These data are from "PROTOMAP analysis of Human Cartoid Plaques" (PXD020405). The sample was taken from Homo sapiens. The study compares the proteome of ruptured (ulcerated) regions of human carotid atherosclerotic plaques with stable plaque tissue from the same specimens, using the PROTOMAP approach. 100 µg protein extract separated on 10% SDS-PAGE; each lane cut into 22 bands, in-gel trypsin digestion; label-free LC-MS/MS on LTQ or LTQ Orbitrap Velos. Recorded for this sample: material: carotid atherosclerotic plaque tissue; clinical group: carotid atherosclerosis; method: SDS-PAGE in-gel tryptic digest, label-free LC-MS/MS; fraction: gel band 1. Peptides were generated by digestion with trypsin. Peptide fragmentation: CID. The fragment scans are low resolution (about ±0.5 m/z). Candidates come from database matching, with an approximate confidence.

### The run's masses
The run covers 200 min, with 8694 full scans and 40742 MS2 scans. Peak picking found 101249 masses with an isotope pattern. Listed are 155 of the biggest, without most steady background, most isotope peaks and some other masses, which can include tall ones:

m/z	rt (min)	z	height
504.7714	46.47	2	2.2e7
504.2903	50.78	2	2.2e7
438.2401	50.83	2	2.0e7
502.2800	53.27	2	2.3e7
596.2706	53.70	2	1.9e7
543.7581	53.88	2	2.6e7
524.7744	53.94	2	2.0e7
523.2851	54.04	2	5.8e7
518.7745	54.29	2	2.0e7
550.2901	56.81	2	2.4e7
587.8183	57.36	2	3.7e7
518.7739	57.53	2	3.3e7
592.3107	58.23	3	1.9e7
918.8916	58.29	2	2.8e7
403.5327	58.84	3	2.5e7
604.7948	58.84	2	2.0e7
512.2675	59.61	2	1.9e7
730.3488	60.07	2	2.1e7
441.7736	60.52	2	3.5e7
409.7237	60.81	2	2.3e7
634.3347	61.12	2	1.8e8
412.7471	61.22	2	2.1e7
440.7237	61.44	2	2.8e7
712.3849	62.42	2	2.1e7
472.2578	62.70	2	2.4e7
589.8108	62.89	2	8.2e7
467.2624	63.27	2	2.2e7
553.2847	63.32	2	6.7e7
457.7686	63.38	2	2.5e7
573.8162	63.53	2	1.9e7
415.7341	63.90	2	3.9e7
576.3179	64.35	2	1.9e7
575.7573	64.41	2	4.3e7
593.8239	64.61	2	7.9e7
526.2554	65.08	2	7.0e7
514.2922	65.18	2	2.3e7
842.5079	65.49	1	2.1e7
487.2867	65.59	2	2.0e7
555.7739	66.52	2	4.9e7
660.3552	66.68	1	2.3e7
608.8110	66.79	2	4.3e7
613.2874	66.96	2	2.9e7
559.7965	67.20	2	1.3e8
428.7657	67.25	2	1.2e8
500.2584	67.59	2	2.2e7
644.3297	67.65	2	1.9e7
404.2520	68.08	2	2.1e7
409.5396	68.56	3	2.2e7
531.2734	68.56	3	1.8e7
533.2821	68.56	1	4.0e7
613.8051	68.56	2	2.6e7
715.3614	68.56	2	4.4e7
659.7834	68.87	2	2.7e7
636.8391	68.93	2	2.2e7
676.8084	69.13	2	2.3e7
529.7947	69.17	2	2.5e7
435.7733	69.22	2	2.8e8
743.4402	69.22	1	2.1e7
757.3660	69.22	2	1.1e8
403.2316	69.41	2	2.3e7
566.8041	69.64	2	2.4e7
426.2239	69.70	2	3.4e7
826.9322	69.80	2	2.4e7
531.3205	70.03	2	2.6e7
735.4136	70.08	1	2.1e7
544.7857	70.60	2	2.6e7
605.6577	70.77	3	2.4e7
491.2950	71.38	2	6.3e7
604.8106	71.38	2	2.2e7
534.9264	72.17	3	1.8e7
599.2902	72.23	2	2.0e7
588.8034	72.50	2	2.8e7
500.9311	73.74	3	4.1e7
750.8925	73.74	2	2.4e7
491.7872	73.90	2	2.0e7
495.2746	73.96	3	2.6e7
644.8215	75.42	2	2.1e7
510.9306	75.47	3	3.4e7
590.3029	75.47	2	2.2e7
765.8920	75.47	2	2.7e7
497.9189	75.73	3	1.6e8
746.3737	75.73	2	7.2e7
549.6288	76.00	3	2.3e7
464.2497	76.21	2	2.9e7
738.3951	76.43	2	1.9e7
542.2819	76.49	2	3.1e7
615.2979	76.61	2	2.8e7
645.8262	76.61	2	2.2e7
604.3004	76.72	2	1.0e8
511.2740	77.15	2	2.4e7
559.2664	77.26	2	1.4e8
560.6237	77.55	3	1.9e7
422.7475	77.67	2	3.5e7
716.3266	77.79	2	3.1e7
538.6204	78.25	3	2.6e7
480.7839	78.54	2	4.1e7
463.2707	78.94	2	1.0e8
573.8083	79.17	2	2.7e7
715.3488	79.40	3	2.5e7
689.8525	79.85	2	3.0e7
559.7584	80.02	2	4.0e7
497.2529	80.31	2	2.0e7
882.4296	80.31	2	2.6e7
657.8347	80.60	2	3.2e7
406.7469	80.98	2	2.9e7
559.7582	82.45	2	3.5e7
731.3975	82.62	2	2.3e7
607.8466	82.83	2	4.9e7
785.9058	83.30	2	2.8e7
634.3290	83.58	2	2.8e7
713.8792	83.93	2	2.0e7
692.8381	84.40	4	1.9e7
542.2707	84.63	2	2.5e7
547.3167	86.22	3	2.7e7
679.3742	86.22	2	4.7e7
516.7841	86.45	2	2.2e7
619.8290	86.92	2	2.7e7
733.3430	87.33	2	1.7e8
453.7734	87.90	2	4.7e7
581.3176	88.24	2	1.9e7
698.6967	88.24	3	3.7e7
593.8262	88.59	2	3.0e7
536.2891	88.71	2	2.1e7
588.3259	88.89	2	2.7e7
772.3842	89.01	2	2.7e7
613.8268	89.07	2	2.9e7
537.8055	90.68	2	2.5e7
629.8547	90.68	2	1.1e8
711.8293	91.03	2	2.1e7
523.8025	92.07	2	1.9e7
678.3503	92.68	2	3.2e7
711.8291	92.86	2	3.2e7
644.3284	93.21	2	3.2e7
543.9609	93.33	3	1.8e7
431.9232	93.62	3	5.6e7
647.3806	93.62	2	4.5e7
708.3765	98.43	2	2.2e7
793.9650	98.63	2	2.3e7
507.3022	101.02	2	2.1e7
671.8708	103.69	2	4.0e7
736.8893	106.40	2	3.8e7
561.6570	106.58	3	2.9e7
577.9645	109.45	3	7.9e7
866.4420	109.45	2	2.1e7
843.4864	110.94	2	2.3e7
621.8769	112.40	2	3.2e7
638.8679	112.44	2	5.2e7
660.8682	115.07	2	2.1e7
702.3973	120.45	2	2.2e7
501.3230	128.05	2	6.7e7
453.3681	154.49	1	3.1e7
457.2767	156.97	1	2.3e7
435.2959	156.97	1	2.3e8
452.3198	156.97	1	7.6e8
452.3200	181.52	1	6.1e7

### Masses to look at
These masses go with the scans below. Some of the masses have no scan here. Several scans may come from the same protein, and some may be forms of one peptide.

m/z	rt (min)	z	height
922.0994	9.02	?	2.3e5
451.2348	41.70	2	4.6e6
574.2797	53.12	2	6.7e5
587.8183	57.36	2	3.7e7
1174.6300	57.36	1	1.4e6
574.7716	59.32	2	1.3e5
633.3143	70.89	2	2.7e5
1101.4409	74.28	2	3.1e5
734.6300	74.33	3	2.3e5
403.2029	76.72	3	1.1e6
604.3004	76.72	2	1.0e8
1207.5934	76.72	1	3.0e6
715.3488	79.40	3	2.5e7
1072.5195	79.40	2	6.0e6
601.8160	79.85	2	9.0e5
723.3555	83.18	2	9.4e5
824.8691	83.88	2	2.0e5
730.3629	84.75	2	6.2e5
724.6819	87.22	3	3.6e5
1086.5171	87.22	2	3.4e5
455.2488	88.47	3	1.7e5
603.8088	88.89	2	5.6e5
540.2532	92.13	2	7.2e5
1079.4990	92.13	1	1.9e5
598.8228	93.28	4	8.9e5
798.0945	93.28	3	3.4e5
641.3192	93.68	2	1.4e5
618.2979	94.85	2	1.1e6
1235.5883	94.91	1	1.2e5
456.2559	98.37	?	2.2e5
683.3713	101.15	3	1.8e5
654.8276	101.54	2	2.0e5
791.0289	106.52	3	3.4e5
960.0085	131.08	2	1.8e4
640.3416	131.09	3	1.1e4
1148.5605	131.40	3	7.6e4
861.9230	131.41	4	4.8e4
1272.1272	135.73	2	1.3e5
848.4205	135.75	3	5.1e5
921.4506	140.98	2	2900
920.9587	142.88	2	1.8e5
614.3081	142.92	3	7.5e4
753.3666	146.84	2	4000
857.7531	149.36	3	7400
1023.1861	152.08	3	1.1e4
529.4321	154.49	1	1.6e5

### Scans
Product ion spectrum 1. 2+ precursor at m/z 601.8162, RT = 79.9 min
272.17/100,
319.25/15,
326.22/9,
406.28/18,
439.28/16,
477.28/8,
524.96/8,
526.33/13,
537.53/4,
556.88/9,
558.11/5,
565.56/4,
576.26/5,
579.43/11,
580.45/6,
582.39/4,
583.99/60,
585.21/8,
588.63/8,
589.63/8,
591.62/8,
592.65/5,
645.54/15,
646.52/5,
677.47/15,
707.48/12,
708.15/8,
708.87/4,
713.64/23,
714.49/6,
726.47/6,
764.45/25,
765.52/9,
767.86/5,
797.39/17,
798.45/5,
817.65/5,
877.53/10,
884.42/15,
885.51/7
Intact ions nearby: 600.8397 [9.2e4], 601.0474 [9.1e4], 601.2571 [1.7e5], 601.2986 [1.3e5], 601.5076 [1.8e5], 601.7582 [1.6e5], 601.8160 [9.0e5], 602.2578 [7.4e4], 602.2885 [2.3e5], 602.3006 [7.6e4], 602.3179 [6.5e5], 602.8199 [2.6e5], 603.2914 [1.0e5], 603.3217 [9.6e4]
Best candidate: [Formyl]-TPVLSAEASTAK
Conf.: 0.90
Competing matches: none close
Fragment annotation:
319.25: y3
326.22: b3
406.28: y4
439.28: b4
477.28: y5
526.33: b5
537.53: y11^2
579.43: b6-H2O
677.47: y7
726.47: b7
764.45: y8
765.52: y8 iso1
797.39: b8
798.45: b8 iso1
877.53: y9
884.42: b9
885.51: b9 iso1

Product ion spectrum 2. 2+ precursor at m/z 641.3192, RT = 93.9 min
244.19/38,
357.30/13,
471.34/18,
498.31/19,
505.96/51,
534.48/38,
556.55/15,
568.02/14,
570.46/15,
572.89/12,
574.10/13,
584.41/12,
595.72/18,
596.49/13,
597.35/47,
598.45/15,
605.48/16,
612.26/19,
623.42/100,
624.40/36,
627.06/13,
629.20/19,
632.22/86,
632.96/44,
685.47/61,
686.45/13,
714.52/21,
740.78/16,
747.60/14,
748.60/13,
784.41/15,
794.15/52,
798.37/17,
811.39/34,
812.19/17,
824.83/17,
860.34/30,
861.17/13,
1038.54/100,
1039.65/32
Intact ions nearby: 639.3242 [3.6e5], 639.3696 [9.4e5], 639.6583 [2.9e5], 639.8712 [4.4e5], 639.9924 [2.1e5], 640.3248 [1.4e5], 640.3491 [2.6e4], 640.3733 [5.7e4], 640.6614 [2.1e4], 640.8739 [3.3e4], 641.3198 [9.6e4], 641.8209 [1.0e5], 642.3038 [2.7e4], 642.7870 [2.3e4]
Best candidate: [Formyl]-GEGPEVDVNLPK
Conf.: 0.85
Competing matches: none of these 0.15
Fragment annotation:
244.19: y2 or a3
357.30: y3
471.34: y4
498.31: b5
505.96: y9^2
534.48: y10^2
570.46: y5
597.35: b6
598.45: b6 iso1
632.22: parent-H2O^2
685.47: y6
686.45: y6 iso1
784.41: y7
811.39: b8
812.19: b8 iso1
1038.54: b10
1039.65: b10 iso1

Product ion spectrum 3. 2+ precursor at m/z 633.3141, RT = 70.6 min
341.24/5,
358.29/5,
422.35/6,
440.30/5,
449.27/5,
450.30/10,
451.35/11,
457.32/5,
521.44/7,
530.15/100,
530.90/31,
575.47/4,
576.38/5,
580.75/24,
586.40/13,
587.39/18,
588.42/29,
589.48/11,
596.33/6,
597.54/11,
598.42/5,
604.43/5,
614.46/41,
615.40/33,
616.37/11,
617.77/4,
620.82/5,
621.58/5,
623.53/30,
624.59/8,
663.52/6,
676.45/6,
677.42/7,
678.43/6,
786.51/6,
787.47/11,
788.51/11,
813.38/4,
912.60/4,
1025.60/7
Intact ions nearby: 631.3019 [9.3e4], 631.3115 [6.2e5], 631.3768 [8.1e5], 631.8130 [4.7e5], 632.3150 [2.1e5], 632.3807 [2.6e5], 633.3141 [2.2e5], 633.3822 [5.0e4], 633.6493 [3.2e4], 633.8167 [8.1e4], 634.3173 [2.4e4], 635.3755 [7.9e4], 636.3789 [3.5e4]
Best candidate: DQNTKLSRDW with an M+3 precursor
Conf.: 0.25
Competing matches: none of these 0.75
Fragment annotation:
341.24: b3-NH3
358.29: b3
530.15: b9^2
587.39: b5
676.45: y5
786.51: y6-H2O
787.47: b7

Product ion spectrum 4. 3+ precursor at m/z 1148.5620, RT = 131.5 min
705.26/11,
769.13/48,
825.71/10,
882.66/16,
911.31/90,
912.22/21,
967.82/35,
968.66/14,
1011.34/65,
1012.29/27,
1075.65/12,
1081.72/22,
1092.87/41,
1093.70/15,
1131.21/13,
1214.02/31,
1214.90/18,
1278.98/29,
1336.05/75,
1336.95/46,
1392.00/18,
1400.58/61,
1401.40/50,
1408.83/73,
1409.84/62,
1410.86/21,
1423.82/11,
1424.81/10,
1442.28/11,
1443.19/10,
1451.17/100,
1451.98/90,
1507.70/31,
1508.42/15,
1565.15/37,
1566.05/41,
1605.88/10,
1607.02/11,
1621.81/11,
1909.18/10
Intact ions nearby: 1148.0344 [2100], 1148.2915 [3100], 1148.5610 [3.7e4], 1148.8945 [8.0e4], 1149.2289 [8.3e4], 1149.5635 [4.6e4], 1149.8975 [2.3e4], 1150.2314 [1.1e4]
Best candidate: TTIDLTEDENQYSIGNLKPDTEYEVSLISR
Conf.: 0.90
Competing matches: none close
Fragment annotation:
705.26: y12^2
769.13: y13^2
825.71: y14^2
882.66: y15^2
911.31: y16^2
967.82: y17^2 or y25^3
1011.34: y18^2
1092.87: y19^2
1214.02: y21^2
1336.05: y23^2
1400.58: y24^2
1408.83: y12
1409.84: y12 iso1
1423.82: b12
1424.81: b12 iso1
1451.17: y25^2
1507.70: y26^2
1565.15: y27^2
1605.88: b14-H2O
1607.02: b14-H2O iso1

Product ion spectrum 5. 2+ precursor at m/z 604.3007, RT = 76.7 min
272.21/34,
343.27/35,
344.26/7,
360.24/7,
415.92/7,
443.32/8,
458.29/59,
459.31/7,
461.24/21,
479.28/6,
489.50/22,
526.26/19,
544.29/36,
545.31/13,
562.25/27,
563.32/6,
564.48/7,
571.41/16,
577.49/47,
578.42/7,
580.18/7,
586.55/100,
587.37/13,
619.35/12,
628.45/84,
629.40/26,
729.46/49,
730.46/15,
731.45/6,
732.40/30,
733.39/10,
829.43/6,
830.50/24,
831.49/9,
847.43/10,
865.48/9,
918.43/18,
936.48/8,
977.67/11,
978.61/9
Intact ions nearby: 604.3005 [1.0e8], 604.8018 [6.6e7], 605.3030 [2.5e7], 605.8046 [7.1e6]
Best candidate: ETFTTGLDAPR
Conf.: 0.99
Competing matches: none close
Fragment annotation:
272.21: y2
343.27: y3
360.24: b3-H2O
415.92: y8^2
458.29: y4
459.31: y4 iso1
461.24: b4-H2O
479.28: b4
489.50: y9^2
562.25: b5-H2O
571.41: y5
580.18: b5
619.35: b6-H2O
628.45: y6
629.40: y6 iso1
729.46: y7
730.46: y7 iso1
732.40: b7-H2O
733.39: b7-H2O iso1
830.50: y8
831.49: y8 iso1
847.43: b8-H2O
865.48: b8
918.43: b9-H2O
936.48: b9
977.67: y9
978.61: y9 iso1

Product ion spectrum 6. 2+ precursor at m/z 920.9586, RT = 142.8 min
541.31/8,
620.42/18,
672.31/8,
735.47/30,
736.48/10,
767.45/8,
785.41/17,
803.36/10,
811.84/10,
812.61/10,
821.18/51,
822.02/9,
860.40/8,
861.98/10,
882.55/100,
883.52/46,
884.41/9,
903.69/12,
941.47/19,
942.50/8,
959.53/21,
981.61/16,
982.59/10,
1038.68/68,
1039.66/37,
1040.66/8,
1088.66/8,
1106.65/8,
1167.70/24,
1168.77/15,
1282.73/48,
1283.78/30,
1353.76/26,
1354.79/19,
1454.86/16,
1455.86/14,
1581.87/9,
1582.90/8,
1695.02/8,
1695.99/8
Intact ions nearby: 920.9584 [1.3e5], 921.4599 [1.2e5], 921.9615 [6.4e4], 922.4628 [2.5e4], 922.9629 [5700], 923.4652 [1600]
Best candidate: LSWTADEGVFDNFVLK
Conf.: 0.99
Competing matches: none close
Fragment annotation:
541.31: b5-H2O
620.42: y5
735.47: y6
736.48: y6 iso1
785.41: b7-H2O
803.36: b7
821.18: y14^2
860.40: b8
882.55: y7
883.52: y7 iso1
941.47: b9-H2O
959.53: b9
981.61: y8
982.59: y8 iso1
1038.68: y9
1039.66: y9 iso1
1088.66: b10-H2O
1106.65: b10
1167.70: y10
1168.77: y10 iso1
1282.73: y11
1283.78: y11 iso1
1353.76: y12
1354.79: y12 iso1
1454.86: y13
1455.86: y13 iso1
1581.87: b14
1582.90: b14 iso1
1695.02: b15
1695.99: b15 iso1

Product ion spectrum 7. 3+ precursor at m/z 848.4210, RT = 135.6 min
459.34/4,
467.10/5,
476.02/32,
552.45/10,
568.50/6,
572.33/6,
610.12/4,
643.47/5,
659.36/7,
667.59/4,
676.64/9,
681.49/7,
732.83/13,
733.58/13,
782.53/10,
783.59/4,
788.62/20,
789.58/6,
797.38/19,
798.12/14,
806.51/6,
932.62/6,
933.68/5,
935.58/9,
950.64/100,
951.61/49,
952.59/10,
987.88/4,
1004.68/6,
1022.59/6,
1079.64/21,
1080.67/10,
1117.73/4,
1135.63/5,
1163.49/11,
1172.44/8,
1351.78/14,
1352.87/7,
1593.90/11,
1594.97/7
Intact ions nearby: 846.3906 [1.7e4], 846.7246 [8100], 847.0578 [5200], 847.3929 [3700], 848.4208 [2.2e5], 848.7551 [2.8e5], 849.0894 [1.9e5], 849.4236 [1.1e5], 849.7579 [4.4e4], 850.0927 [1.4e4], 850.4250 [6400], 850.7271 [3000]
Best candidate: TVSGNTVEYALTDLEPATEYTLR
Conf.: 0.99
Competing matches: none close
Fragment annotation:
459.34: b5
476.02: y8^2
552.45: y4
568.50: b11^2
610.12: b12-H2O^2
659.36: b7
667.59: b13-H2O^2
676.64: b13^2
681.49: y5
732.83: b14^2
782.53: y6
783.59: y6 iso1
797.38: y14^2 or b15^2
950.64: y8
1004.68: b10-H2O
1022.59: b10
1079.64: y9
1080.67: y9 iso1
1117.73: b11-H2O
1135.63: b11
1172.44: y21^2
1351.78: b13
1352.87: b13 iso1
1593.90: b15
1594.97: b15 iso1

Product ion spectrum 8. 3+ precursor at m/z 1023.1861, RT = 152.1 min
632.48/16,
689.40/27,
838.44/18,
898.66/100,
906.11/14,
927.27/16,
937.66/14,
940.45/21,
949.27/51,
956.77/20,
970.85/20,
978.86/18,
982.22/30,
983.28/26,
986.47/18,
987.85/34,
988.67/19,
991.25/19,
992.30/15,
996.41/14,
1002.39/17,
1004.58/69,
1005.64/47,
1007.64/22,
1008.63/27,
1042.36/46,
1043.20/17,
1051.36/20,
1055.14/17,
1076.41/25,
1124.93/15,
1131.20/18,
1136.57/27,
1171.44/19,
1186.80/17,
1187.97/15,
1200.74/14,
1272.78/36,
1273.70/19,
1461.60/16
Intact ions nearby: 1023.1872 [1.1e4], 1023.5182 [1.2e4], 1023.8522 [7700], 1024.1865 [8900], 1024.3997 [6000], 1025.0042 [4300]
Best candidate: [Formyl]-TPVLSAEASTGETPNLGEVVVAEVGWDALK
Conf.: 0.35
Competing matches: none of these 0.65
Fragment annotation:
632.48: y5
689.40: y6
898.66: y17^2
949.27: y18^2
982.22: b20-H2O^2
991.25: b20^2
1004.58: y19-H2O^2
1042.36: y20^2 or b11
1076.41: b22^2
1136.57: y22^2
1171.44: b12 or y23^2
1186.80: y11
1187.97: y11 iso1
1272.78: b13
1273.70: b13 iso1

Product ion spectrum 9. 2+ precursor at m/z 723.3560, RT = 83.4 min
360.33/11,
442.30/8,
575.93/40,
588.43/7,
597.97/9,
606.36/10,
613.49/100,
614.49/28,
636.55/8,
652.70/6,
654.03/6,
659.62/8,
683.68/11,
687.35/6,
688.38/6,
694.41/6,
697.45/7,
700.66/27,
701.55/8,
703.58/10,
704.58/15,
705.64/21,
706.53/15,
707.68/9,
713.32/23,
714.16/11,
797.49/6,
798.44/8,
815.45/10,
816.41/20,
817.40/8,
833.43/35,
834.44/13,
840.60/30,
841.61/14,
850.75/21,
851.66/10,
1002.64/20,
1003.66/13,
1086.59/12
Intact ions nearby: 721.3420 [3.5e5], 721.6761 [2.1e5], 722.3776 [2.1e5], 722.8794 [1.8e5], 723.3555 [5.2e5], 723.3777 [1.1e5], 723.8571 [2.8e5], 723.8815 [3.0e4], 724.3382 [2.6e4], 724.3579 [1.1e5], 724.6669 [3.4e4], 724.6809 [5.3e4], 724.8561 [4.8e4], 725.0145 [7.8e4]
Best candidate: SSGC[Carbamidomethyl]DVNLPGVNVK
Conf.: 0.90
Competing matches: none close
Fragment annotation:
360.33: y3
442.30: y4-NH3
588.43: b6-H2O
606.36: b6
613.49: y6
614.49: y6 iso1
636.55: y12^2
815.45: b8-H2O
816.41: b8-NH3
817.40: b8-NH3 iso1
833.43: b8
834.44: b8 iso1
840.60: y8
841.61: y8 iso1
1086.59: b11

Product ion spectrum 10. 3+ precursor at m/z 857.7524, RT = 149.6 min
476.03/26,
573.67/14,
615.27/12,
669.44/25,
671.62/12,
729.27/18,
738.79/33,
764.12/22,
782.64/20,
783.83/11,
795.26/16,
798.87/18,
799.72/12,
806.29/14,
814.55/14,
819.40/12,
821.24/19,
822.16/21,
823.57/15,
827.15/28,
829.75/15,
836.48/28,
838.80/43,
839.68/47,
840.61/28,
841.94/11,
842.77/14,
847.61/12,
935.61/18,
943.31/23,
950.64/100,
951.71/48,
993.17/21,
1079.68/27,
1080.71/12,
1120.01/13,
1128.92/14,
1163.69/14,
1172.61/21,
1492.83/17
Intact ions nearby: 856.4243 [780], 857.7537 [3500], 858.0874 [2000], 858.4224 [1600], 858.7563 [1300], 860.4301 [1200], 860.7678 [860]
Best candidate: [Formyl]-TVSGNTVEYALTDLEPATEYTLR
Conf.: 0.30
Competing matches: TVS[Formyl]GNTVEYALTDLEPATEYTLR 0.05; none of these 0.65
The fragments leave the site open.
Fragment annotation (best match):
476.03: y8^2
573.67: b11-H2O^2
669.44: b7-H2O
782.64: y6
783.83: y6 iso1
836.48: y7-NH3
943.31: y16^2
950.64: y8
951.71: y8 iso1
1079.68: y9
1080.71: y9 iso1
1128.92: y20^2
1163.69: b11
1492.83: b14

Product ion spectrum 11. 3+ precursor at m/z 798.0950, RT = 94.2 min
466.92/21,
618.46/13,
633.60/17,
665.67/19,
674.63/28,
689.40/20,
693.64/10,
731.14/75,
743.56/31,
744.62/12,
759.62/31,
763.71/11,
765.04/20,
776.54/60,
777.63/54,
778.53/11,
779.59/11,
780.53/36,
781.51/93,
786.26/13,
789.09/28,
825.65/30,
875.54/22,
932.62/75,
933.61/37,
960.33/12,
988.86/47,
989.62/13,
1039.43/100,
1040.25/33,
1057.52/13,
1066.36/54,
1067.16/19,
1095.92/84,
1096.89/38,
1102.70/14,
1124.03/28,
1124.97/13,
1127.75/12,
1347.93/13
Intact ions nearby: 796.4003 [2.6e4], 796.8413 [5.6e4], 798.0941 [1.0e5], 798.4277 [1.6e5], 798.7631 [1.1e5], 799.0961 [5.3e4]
Best candidate: TTLTGLRPGTEYGIGVSAVKEDK
Conf.: 0.99
Competing matches: none close
Fragment annotation:
466.92: y9^2
618.46: y5
633.60: y12^2
665.67: b13-H2O^2
674.63: b13^2
689.40: y6
731.14: b14^2 or y21^3
743.56: b7
744.62: b7 iso1
759.62: b15^2
776.54: y7
825.65: y16^2
875.54: y8
932.62: y9
933.61: y9 iso1
960.33: y18^2
988.86: y19^2
1039.43: y20^2
1066.36: b21^2
1095.92: y21^2
1102.70: y11
1124.03: b22^2
1127.75: b11
1347.93: b13

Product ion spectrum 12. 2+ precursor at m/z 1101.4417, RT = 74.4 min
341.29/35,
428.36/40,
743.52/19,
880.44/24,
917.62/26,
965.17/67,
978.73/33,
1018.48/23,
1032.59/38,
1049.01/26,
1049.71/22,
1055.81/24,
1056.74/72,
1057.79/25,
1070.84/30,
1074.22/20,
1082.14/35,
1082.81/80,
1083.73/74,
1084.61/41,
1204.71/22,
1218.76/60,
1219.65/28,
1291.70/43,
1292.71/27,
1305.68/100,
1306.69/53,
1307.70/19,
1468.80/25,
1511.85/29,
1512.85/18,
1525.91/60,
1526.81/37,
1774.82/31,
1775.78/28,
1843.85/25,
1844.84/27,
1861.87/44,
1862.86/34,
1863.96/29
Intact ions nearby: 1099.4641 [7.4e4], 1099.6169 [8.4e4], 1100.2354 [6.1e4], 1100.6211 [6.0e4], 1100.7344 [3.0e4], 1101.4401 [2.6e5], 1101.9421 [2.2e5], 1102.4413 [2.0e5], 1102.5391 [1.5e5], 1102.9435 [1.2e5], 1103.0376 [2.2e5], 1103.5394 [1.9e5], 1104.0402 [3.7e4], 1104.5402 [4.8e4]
Best candidate: C[Carbamidomethyl]IC[Carbamidomethyl]NEGYSGEDC[Propionamide]SEVSPPK
Conf.: 0.90
Competing matches: none close
Fragment annotation:
341.29: y3
428.36: y4
743.52: y7
880.44: b7-NH3
917.62: y8
965.17: y17^2
1032.59: y9
1218.76: y11
1219.65: y11 iso1
1305.68: y12
1306.69: y12 iso1
1468.80: y13
1525.91: y14
1526.81: y14 iso1
1774.82: b15
1775.78: b15 iso1
1843.85: b16-H2O
1861.87: b16
1862.86: b16 iso1

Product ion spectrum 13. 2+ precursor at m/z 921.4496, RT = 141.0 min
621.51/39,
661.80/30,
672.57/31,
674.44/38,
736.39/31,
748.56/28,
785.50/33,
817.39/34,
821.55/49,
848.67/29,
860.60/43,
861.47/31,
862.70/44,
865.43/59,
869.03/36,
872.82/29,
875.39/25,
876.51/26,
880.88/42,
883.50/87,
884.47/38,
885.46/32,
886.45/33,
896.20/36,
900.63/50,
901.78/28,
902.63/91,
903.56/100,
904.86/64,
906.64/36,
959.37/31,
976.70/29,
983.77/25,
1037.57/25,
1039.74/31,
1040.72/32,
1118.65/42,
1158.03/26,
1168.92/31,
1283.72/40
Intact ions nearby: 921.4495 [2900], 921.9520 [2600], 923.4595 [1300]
Relative to scan 6, this peptide measures about 0.98 Da heavier. Recurring here: scan 6's b8, b9 and y14^2.
Best candidate: LSWTADEGVFDN[Deamidated]FVLK
Conf.: 0.90
Competing matches: none close
Fragment annotation:
621.51: y5
674.44: b6
736.39: y6
785.50: b7-H2O
821.55: y14^2
860.60: b8
883.50: y7
884.47: y7 iso1
959.37: b9
1039.74: y9
1168.92: y10
1283.72: y11

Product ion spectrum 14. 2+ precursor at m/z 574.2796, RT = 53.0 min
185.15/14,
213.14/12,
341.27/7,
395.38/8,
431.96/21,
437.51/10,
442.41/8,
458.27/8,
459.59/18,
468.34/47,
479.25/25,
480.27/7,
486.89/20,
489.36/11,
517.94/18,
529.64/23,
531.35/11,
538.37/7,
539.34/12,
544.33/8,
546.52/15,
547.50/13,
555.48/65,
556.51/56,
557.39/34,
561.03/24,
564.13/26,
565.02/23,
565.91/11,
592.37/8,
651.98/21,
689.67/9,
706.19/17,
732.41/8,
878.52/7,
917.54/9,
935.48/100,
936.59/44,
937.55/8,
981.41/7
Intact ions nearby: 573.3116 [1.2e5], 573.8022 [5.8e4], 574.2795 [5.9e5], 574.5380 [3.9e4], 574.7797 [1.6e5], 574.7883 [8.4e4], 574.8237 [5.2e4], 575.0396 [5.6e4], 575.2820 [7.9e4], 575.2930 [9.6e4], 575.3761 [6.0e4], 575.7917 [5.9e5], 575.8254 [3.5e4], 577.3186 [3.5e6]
Best candidate: LVGGDNLC[Carbamidomethyl]SGR
Conf.: 0.99
Competing matches: none close
Fragment annotation:
185.15: a2
213.14: b2
442.41: b5
468.34: y9^2
479.25: y4
480.27: y4 iso1
517.94: y10^2
538.37: b6-H2O
539.34: b6-NH3
592.37: y5
706.19: y6
878.52: y8
935.48: y9
936.59: y9 iso1

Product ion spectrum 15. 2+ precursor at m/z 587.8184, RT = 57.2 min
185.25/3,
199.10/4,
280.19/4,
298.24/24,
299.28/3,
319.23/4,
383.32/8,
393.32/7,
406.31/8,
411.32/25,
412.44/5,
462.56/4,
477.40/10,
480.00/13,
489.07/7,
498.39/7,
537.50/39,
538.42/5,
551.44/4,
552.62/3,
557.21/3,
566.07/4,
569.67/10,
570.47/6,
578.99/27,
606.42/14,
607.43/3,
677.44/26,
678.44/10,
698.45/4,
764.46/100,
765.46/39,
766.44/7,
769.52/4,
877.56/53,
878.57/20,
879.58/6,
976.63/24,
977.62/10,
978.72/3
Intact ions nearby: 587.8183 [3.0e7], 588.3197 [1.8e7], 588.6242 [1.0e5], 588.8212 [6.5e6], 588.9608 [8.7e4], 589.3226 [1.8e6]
Relative to scan 1, this peptide measures about 28.00 Da lighter. Shared peaks include that scan's y3, y4, y5, y7, y8, y9 and y11^2. Shifted by that mass: that scan's b3 to 298.24, b4 to 411.32, b5 to 498.39, b7 to 698.45, b8 to 769.52.
Best candidate: TPVLSAEASTAK
Conf.: 0.99
Competing matches: none close
Fragment annotation:
199.10: b2
280.19: b3-H2O
298.24: b3
319.23: y3
383.32: a4
393.32: b4-H2O
406.31: y4
411.32: b4
412.44: b4 iso1
477.40: y5
480.00: y10-H2O^2
489.07: y10^2
498.39: b5
537.50: y11^2
551.44: b6-H2O
578.99: parent-H2O^2
606.42: y6
607.43: y6 iso1
677.44: y7
678.44: y7 iso1
698.45: b7
764.46: y8
765.46: y8 iso1
769.52: b8
877.56: y9
878.57: y9 iso1
976.63: y10
977.62: y10 iso1

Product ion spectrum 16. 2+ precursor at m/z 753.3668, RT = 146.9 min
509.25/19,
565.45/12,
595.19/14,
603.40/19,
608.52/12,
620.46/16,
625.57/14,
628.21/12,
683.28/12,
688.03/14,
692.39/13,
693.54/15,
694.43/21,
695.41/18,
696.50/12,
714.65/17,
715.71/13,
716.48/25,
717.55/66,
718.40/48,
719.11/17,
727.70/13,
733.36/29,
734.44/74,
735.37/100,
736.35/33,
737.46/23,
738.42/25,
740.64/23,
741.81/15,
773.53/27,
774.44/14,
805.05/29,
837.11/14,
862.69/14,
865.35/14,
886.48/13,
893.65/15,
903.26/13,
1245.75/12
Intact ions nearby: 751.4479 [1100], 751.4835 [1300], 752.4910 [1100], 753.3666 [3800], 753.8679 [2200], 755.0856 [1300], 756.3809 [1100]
Best candidate: [Formyl]-EEFWLGLDNLNK
Conf.: 0.40
Competing matches: none of these 0.60
Fragment annotation:
603.40: y5
716.48: y6
733.36: b5
773.53: y7
774.44: y7 iso1
886.48: y8
1245.75: b10

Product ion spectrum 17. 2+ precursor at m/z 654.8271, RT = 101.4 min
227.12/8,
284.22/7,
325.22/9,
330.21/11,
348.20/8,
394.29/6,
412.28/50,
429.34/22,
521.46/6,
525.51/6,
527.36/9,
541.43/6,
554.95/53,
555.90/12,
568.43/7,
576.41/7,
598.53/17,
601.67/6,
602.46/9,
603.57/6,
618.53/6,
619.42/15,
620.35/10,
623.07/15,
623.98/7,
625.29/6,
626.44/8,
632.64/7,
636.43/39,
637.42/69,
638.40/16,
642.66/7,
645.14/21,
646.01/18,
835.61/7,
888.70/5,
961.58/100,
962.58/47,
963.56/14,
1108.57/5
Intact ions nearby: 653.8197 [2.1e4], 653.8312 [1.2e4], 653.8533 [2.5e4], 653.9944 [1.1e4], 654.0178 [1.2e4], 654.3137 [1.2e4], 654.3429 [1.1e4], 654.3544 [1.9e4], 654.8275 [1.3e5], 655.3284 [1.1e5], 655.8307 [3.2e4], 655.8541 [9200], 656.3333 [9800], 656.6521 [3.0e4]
Best candidate: no reliable match

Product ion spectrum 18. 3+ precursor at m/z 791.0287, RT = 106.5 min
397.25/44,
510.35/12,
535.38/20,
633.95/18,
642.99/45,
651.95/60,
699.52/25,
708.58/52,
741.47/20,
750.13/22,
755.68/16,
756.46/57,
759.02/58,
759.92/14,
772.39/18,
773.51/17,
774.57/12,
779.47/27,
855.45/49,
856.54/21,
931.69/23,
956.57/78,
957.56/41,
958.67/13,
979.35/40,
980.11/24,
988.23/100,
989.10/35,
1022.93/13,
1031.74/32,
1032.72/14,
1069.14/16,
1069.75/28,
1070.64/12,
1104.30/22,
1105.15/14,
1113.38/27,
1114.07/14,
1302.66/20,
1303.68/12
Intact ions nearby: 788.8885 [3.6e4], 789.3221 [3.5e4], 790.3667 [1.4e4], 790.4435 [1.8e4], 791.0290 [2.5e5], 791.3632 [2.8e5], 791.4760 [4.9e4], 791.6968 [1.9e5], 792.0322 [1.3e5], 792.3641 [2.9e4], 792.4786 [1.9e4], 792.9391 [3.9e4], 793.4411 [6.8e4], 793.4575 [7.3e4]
Best candidate: SFSTFDKDTDSAITNC[Carbamidomethyl]ALSYK
Conf.: 0.99
Competing matches: none close
Fragment annotation:
397.25: y3
510.35: y4
535.38: y9^2
642.99: b12-H2O^2
651.95: b12^2
699.52: b13-H2O^2
708.58: b13^2
741.47: y6
750.13: b14-H2O^2
759.02: b14^2
855.45: y7
856.54: y7 iso1
931.69: b17^2
956.57: y8
957.56: y8 iso1
988.23: b18^2
1031.74: b19^2
1069.14: y19^2
1104.30: b20-H2O^2
1113.38: b20^2
1302.66: b12
1303.68: b12 iso1

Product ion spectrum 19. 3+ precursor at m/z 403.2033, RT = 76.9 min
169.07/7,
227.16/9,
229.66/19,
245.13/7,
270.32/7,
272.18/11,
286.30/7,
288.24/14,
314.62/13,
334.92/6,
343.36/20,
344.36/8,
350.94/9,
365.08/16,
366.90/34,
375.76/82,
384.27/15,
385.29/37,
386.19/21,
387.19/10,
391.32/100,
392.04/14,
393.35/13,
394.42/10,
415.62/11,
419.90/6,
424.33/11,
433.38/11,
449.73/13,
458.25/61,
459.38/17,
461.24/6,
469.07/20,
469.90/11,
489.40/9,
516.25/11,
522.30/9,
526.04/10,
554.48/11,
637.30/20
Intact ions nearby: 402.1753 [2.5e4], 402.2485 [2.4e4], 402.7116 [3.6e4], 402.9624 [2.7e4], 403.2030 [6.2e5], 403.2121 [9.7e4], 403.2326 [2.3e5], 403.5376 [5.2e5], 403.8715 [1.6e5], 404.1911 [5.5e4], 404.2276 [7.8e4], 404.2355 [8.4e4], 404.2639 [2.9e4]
The same neutral mass as scan 5, in a different charge state and at about the same time. Shared peaks include scan 5's y2, y3, y4, y8^2 and y9^2.
Best candidate: ETFTTGLDAPR
Conf.: 0.99
Competing matches: none close
Fragment annotation:
229.66: y4^2
272.18: y2
286.30: y5^2
314.62: y6^2
343.36: y3
365.08: y7^2
366.90: b7-H2O^2
375.76: b7^2
415.62: y8^2
424.33: b8-H2O^2
433.38: b8^2
458.25: y4
459.38: y4 iso1
461.24: b4-H2O
469.07: b9^2
489.40: y9^2
637.30: b6

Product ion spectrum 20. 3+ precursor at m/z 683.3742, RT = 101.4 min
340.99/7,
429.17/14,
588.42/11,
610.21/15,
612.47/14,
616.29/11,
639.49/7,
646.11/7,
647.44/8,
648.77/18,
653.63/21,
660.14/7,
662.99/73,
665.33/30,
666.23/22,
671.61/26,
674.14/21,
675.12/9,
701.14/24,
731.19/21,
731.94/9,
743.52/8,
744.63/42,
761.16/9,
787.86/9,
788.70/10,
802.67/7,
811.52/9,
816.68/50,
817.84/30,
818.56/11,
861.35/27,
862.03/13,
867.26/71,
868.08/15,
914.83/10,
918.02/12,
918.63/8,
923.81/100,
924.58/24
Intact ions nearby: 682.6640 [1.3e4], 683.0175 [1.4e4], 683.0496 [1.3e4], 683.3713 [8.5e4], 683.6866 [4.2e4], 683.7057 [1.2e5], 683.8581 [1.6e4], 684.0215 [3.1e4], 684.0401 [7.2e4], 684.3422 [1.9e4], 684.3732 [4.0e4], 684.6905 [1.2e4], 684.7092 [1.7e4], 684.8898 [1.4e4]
Best candidate: TTLTGLRPGTEYGIGVS[Formyl]AVK
Conf.: 0.35
Competing matches: none of these 0.65
Fragment annotation:
588.42: y6
616.29: y18^3
646.11: b12^2
653.63: y13^2
665.33: b13-H2O^2
743.52: b7
787.86: y15^2
816.68: y16^2
867.26: y17^2
923.81: y18^2

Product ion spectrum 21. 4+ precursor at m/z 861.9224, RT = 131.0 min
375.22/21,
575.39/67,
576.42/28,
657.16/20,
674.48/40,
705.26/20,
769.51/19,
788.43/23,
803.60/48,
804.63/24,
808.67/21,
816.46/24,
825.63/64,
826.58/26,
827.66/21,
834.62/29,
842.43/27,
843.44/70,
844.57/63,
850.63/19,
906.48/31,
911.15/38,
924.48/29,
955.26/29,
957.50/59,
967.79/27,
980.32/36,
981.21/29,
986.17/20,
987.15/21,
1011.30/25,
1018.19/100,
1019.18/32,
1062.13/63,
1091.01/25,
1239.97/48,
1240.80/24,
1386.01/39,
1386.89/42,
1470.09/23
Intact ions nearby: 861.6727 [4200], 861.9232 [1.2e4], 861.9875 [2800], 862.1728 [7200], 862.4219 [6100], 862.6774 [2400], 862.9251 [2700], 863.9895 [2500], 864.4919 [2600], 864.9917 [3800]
Best candidate: TTIDLTEDENQYSIGNLKPDTEYEVSLISR with an M+1 precursor
Conf.: 0.60
Competing matches: TTIDLTEDENQYSIGN[Deamidated]LKPDTEYEVSLISR 0.10; TTIDLTEDEN[Deamidated]QYSIGNLKPDTEYEVSLISR 0.10; none of these 0.20
Fragment annotation (best match):
375.22: y3
575.39: y5
576.42: y5 iso1
674.48: y6
705.26: y12^2
803.60: y7
804.63: y7 iso1
825.63: y14^2
911.15: y16^2
967.79: y17^2 or y25^3
1011.30: y18^2
1239.97: b22^2
1386.01: b24^2
1470.09: b26-H2O^2 or b26-NH3^2

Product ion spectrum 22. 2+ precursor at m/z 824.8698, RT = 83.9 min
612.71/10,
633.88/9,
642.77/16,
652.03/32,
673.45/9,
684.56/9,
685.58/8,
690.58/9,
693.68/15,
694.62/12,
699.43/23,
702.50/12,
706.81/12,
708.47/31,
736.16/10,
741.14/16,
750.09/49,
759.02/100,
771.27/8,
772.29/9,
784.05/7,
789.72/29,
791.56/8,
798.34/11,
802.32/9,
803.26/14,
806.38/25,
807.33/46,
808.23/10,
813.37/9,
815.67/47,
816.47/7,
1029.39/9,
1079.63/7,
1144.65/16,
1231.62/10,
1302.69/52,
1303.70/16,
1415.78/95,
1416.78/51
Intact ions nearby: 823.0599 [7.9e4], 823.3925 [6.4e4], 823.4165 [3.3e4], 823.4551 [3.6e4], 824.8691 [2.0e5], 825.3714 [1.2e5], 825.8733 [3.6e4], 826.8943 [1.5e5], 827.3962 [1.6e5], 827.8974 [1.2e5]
Against scan 18, this peptide measures about 722.34 Da lighter. Shared peaks include that scan's b12, b12^2 and b14^2.
Best candidate: SFSTFDKDTDSAITN
Conf.: 0.99
Competing matches: none close
Fragment annotation:
652.03: b12^2
759.02: b14^2
813.37: b7
815.67: parent-H2O^2
1029.39: b9
1079.63: y10
1144.65: b10
1231.62: b11
1302.69: b12
1303.70: b12 iso1
1415.78: b13
1416.78: b13 iso1

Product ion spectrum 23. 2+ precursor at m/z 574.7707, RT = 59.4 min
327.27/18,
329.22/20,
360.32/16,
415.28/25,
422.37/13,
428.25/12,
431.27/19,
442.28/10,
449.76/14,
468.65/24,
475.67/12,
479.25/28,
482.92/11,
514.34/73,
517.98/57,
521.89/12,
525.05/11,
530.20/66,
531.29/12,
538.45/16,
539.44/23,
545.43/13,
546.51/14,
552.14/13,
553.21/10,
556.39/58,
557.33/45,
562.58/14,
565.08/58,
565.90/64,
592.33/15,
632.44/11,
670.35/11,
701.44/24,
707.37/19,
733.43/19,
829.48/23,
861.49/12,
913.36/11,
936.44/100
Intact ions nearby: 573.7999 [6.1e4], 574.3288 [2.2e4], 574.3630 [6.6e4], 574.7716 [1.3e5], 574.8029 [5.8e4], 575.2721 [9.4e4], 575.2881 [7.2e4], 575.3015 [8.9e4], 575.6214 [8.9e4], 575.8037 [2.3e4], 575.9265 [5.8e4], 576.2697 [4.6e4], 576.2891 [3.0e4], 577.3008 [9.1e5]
Compared with scan 14, the neutral mass is about 0.98 Da heavier. Recurring here: scan 14's b5, y4 and y5.
Best candidate: LVGGDN[Deamidated]LC[Carbamidomethyl]SGR
Conf.: 0.99
Competing matches: none close
Fragment annotation:
327.27: b4
442.28: b5
479.25: y4
565.90: parent-H2O^2
592.33: y5
670.35: b7
707.37: y6
936.44: y9

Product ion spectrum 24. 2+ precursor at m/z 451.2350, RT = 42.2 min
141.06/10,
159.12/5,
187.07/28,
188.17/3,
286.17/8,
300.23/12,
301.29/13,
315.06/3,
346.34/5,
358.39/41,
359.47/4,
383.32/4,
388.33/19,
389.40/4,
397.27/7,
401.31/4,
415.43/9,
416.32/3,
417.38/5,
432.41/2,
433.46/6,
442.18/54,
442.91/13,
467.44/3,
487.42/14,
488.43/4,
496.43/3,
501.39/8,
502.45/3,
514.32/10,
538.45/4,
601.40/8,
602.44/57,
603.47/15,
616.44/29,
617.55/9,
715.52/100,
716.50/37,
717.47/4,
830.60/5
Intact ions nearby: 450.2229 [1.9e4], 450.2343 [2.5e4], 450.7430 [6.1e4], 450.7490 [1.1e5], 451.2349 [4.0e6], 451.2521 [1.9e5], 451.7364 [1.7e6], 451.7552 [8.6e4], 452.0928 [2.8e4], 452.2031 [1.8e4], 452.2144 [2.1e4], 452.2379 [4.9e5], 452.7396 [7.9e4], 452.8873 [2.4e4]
Best candidate: no reliable match

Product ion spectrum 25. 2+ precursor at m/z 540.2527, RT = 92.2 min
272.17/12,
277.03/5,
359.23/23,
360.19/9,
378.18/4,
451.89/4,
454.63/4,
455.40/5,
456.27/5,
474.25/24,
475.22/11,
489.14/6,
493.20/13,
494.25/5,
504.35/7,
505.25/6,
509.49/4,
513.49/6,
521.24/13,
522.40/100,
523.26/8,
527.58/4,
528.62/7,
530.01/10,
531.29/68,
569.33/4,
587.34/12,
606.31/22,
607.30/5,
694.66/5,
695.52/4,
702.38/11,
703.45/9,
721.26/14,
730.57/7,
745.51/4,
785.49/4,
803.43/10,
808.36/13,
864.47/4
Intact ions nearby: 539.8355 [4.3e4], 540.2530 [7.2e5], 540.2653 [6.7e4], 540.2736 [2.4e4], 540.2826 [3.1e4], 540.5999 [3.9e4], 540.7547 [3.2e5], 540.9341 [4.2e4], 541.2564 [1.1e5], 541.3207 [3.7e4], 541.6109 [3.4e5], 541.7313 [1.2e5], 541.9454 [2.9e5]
Best candidate: [Formyl]-FTTDLDSPR
Conf.: 0.90
Competing matches: none close
Fragment annotation:
272.17: y2
277.03: b2
359.23: y3
378.18: b3
456.27: y4-H2O
474.25: y4
493.20: b4
494.25: b4 iso1
531.29: parent-H2O^2
569.33: y5-H2O
587.34: y5
606.31: b5
607.30: b5 iso1
702.38: y6
721.26: b6
785.49: y7-H2O
803.43: y7
808.36: b7

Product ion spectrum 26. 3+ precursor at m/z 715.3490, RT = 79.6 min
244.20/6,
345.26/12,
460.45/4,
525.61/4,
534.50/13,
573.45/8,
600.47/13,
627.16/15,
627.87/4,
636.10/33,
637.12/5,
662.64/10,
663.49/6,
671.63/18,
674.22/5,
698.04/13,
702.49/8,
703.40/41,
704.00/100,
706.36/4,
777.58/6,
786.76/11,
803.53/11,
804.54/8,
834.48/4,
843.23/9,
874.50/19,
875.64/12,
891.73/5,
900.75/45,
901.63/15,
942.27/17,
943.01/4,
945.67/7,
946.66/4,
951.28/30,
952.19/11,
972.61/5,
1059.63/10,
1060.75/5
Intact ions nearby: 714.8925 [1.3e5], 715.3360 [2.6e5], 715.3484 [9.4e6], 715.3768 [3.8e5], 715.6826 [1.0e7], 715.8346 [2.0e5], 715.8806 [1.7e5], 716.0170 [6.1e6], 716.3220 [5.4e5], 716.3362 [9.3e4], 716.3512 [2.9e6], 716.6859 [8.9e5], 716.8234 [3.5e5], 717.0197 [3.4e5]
Best candidate: EDKESNPATINAATELDTPK
Conf.: 0.99
Competing matches: none close
Fragment annotation:
244.20: y2
345.26: y3 or a3
460.45: y4
534.50: b10-H2O^2
573.45: y5
600.47: b11^2
627.16: b12-H2O^2
636.10: b12^2
662.64: b13-H2O^2
671.63: b13^2
702.49: y6
703.40: b6
777.58: b15-H2O^2
786.76: b15^2
803.53: y7
843.23: b16^2
874.50: y8
875.64: y8 iso1
891.73: b17-H2O^2
900.75: b17^2
942.27: b18-H2O^2 or y18-NH3^2
945.67: y9
946.66: y9 iso1
951.28: b18^2
972.61: b9
1059.63: y10
1060.75: y10 iso1

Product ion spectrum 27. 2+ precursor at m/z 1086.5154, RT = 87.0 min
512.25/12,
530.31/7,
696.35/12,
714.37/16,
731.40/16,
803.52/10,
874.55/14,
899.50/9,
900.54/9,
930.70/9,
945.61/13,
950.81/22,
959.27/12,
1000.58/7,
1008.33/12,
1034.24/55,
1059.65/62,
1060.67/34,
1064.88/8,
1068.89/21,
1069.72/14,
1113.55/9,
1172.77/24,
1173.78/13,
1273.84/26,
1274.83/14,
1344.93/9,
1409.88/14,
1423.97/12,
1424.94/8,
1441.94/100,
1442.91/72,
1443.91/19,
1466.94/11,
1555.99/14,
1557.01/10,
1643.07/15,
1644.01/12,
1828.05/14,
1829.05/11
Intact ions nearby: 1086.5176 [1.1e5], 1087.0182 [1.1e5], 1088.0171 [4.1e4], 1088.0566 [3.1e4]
Against scan 26, this peptide measures about 27.99 Da heavier. The peaks in common include scan 26's y7, y8, y9 and y10. Moved by the same mass: that scan's b6 to 731.40, b9 to 1000.58.
Best candidate: [Formyl]-EDKESNPATINAATELDTPK
Conf.: 0.85
Competing matches: none of these 0.15
Fragment annotation:
512.25: b4-H2O
530.31: b4
714.37: b6-NH3
731.40: b6
803.52: y7
874.55: y8
899.50: b8
945.61: y9
950.81: y18^2
1000.58: b9
1008.33: y19^2
1059.65: y10
1060.67: y10 iso1
1113.55: b10
1172.77: y11
1173.78: y11 iso1
1273.84: y12
1274.83: y12 iso1
1344.93: y13
1423.97: y14-H2O
1424.94: y14-H2O iso1
1441.94: y14
1442.91: y14 iso1
1555.99: y15
1557.01: y15 iso1
1643.07: y16
1644.01: y16 iso1
1828.05: b17
1829.05: b17 iso1

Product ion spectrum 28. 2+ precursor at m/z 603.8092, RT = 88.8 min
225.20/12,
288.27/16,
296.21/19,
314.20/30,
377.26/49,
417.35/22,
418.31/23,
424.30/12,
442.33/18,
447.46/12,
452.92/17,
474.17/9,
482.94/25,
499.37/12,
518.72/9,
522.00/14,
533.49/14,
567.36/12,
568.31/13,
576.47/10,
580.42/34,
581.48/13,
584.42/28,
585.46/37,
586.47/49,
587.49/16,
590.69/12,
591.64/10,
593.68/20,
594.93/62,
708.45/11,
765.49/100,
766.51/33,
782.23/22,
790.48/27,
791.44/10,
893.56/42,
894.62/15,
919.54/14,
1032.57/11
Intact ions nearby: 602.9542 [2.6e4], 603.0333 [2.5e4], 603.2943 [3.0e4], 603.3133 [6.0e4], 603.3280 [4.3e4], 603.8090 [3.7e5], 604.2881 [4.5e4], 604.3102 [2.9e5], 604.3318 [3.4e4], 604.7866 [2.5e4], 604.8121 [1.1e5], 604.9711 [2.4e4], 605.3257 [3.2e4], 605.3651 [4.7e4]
Best candidate: [Formyl]-ITAQGQYELR
Conf.: 0.85
Competing matches: none of these 0.15
Fragment annotation:
225.20: b2-H2O
288.27: y2
296.21: b3-H2O
314.20: b3
417.35: y3
424.30: b4-H2O
442.33: b4
447.46: y7^2
482.94: y8^2
499.37: b5
533.49: y9^2
580.42: y4
581.48: y4 iso1
594.93: parent-H2O^2
708.45: y5
765.49: y6
766.51: y6 iso1
790.48: b7
791.44: b7 iso1
893.56: y7
894.62: y7 iso1
919.54: b8
1032.57: b9

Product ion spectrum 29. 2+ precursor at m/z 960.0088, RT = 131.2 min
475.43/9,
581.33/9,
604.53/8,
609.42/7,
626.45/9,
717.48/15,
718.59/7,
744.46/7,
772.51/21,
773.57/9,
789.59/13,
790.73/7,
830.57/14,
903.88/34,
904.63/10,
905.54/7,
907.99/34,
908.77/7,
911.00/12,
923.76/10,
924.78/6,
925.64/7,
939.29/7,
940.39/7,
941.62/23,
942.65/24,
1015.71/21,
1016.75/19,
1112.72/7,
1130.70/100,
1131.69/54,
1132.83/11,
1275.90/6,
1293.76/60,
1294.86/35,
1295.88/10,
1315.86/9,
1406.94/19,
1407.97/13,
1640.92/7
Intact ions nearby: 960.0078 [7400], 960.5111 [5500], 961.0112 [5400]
Best candidate: VGLNELYN[Deamidated]GQILETIGGK
Conf.: 0.85
Competing matches: none of these 0.15
Fragment annotation:
475.43: y5
604.53: y6
609.42: b6-NH3
626.45: b6
717.48: y7
718.59: y7 iso1
772.51: b7-NH3
773.57: b7-NH3 iso1
789.59: b7
790.73: b7 iso1
830.57: y8
904.63: b8
905.54: b8 iso1
941.62: y9-NH3
1015.71: y10
1112.72: y11-H2O
1130.70: y11
1131.69: y11 iso1
1275.90: y12-H2O
1293.76: y12
1294.86: y12 iso1
1315.86: b12
1406.94: y13
1407.97: y13 iso1
1640.92: b15-H2O

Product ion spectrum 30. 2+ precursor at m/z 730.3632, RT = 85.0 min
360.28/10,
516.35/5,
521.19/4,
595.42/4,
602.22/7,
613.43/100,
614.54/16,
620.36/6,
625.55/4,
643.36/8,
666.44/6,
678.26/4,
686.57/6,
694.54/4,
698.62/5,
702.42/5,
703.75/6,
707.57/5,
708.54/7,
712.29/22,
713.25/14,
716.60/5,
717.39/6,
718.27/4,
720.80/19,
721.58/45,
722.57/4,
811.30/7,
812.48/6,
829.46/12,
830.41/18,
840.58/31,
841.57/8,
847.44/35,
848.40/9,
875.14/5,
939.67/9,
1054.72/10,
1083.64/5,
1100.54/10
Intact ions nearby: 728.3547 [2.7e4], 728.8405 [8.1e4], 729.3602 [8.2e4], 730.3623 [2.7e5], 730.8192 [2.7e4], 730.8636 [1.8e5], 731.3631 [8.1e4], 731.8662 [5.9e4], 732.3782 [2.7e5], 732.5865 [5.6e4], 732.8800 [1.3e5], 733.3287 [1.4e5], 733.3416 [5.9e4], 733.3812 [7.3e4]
Compared with scan 9, the neutral mass is about 14.01 Da heavier. Recurring here: that scan's y3, y6 and y8. Shifted by that mass, divided by the ion's charge: that scan's b6 to 620.36, b8 to 847.44, b11 to 1100.54, y12^2 to 643.36.
Best candidate: SSGC[Propionamide]DVNLPGVNVK
Conf.: 0.75
Competing matches: none of these 0.25
Fragment annotation:
360.28: y3
516.35: y5
521.19: b5
595.42: y6-H2O
602.22: b6-H2O
613.43: y6
614.54: y6 iso1
620.36: b6
643.36: y12^2
708.54: y7-H2O
717.39: b7-NH3
721.58: parent-H2O^2
829.46: b8-H2O
830.41: b8-NH3
840.58: y8
841.57: y8 iso1
847.44: b8
848.40: b8 iso1
939.67: y9
1054.72: y10
1083.64: b11-NH3
1100.54: b11

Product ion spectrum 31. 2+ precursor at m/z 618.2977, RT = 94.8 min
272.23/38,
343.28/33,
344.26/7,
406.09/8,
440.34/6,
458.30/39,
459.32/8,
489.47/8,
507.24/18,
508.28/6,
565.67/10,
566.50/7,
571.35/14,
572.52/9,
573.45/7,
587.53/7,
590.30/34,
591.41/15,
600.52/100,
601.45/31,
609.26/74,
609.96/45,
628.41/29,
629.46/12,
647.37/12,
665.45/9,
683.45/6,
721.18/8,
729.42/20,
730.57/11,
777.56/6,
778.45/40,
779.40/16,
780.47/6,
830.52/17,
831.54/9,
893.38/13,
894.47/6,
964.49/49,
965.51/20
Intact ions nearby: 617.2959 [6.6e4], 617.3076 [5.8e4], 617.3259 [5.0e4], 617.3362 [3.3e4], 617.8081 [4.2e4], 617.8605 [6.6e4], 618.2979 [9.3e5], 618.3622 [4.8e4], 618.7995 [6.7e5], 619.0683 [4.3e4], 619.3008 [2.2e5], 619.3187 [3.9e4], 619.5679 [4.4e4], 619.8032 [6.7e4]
Relative to scan 19, this peptide measures about 27.99 Da heavier. Recurring here: scan 19's y2, y3, y4 and y9^2. Shifted by that mass: scan 19's b6 to 665.45.
Best candidate: [Formyl]-ETFTTGLDAPR
Conf.: 0.90
Competing matches: none close
Fragment annotation:
272.23: y2
343.28: y3
406.09: b3
440.34: y4-H2O
458.30: y4
459.32: y4 iso1
489.47: y9^2
507.24: b4
508.28: b4 iso1
571.35: y5
590.30: b5-H2O
591.41: b5-H2O iso1
609.26: parent-H2O^2
628.41: y6
629.46: y6 iso1
647.37: b6-H2O
665.45: b6
729.42: y7
730.57: y7 iso1
778.45: b7
779.40: b7 iso1
830.52: y8
831.54: y8 iso1
893.38: b8
894.47: b8 iso1
964.49: b9
965.51: b9 iso1

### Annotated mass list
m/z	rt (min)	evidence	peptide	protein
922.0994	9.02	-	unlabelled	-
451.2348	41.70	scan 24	unlabelled	-
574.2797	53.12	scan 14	LVGGDNLC[Carbamidomethyl]SGR	CD5L
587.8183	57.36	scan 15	TPVLSAEASTAK	TNC
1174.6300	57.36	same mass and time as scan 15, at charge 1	TPVLSAEASTAK	TNC
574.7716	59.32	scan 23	LVGGDN[Deamidated]LC[Carbamidomethyl]SGR	CD5L
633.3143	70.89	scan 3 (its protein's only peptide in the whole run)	DQNTKLSRDW with an M+3 precursor (only a guess)	RAPH1, if the peptide is right (rests on one peptide)
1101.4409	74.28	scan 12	C[Carbamidomethyl]IC[Carbamidomethyl]NEGYSGEDC[Propionamide]SEVSPPK	TNC
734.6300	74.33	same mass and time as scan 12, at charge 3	C[Carbamidomethyl]IC[Carbamidomethyl]NEGYSGEDC[Propionamide]SEVSPPK	TNC
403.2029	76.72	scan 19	ETFTTGLDAPR	TNC
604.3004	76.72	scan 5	ETFTTGLDAPR	TNC
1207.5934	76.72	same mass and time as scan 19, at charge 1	ETFTTGLDAPR	TNC
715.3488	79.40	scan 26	EDKESNPATINAATELDTPK	TNC
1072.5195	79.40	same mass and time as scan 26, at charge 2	EDKESNPATINAATELDTPK	TNC
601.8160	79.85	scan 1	[Formyl]-TPVLSAEASTAK	TNC
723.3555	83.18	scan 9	SSGC[Carbamidomethyl]DVNLPGVNVK	AHNAK
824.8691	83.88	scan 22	SFSTFDKDTDSAITN	TNC
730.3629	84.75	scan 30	SSGC[Propionamide]DVNLPGVNVK (uncertain)	AHNAK, if the peptide is right
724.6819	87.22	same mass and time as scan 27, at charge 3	[Formyl]-EDKESNPATINAATELDTPK	TNC
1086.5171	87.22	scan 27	[Formyl]-EDKESNPATINAATELDTPK	TNC
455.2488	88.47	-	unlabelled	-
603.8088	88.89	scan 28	[Formyl]-ITAQGQYELR	TNC
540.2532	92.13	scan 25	[Formyl]-FTTDLDSPR	TNC
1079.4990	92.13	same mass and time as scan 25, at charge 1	[Formyl]-FTTDLDSPR	TNC
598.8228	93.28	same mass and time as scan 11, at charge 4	TTLTGLRPGTEYGIGVSAVKEDK	TNC
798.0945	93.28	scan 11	TTLTGLRPGTEYGIGVSAVKEDK	TNC
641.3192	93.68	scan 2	[Formyl]-GEGPEVDVNLPK	AHNAK
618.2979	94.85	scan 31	[Formyl]-ETFTTGLDAPR	TNC
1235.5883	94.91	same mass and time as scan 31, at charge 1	[Formyl]-ETFTTGLDAPR	TNC
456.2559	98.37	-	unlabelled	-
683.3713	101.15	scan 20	TTLTGLRPGTEYGIGVS[Formyl]AVK (only a guess)	TNC, if the peptide is right
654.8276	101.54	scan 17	unlabelled	-
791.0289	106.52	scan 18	SFSTFDKDTDSAITNC[Carbamidomethyl]ALSYK	TNC
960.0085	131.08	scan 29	VGLNELYN[Deamidated]GQILETIGGK	POSTN
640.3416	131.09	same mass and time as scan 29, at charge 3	VGLNELYN[Deamidated]GQILETIGGK	POSTN
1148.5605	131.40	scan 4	TTIDLTEDENQYSIGNLKPDTEYEVSLISR	TNC
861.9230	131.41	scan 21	TTIDLTEDENQYSIGNLKPDTEYEVSLISR with an M+1 precursor (uncertain)	TNC, if the peptide is right
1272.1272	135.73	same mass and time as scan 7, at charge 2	TVSGNTVEYALTDLEPATEYTLR	TNC
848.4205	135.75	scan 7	TVSGNTVEYALTDLEPATEYTLR	TNC
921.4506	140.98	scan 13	LSWTADEGVFDN[Deamidated]FVLK	TNC
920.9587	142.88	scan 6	LSWTADEGVFDNFVLK	TNC
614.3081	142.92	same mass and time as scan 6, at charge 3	LSWTADEGVFDNFVLK	TNC
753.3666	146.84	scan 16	[Formyl]-EEFWLGLDNLNK (only a guess)	TNC, if the peptide is right
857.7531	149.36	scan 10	[Formyl]-TVSGNTVEYALTDLEPATEYTLR (only a guess)	TNC, if the peptide is right
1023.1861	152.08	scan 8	[Formyl]-TPVLSAEASTGETPNLGEVVVAEVGWDALK (only a guess)	TNC, if the peptide is right
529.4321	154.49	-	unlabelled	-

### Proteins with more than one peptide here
- Scans 1, 4, 5, 6, 7, 11, 12, 13, 15, 18, 19, 22, 25, 26, 27, 28 and 31: 12 peptides of Tenascin (TNC, P24821). These scans cover residues 609-627, 847-876, 887-897, 950-989, 1426-1437, 1638-1653, 1844-1866, 1883-1891, 2064-2073 and 2121-2141 of its 2201 residues. Scans 8, 10, 16, 20 and 21 may belong here too.
- Scans 2 and 9: 2 peptides of Neuroblast differentiation-associated protein AHNAK (AHNAK, Q09666). These scans cover residues 1141-1152 and 5499-5512 of its 5890 residues. Scan 30 may belong here too.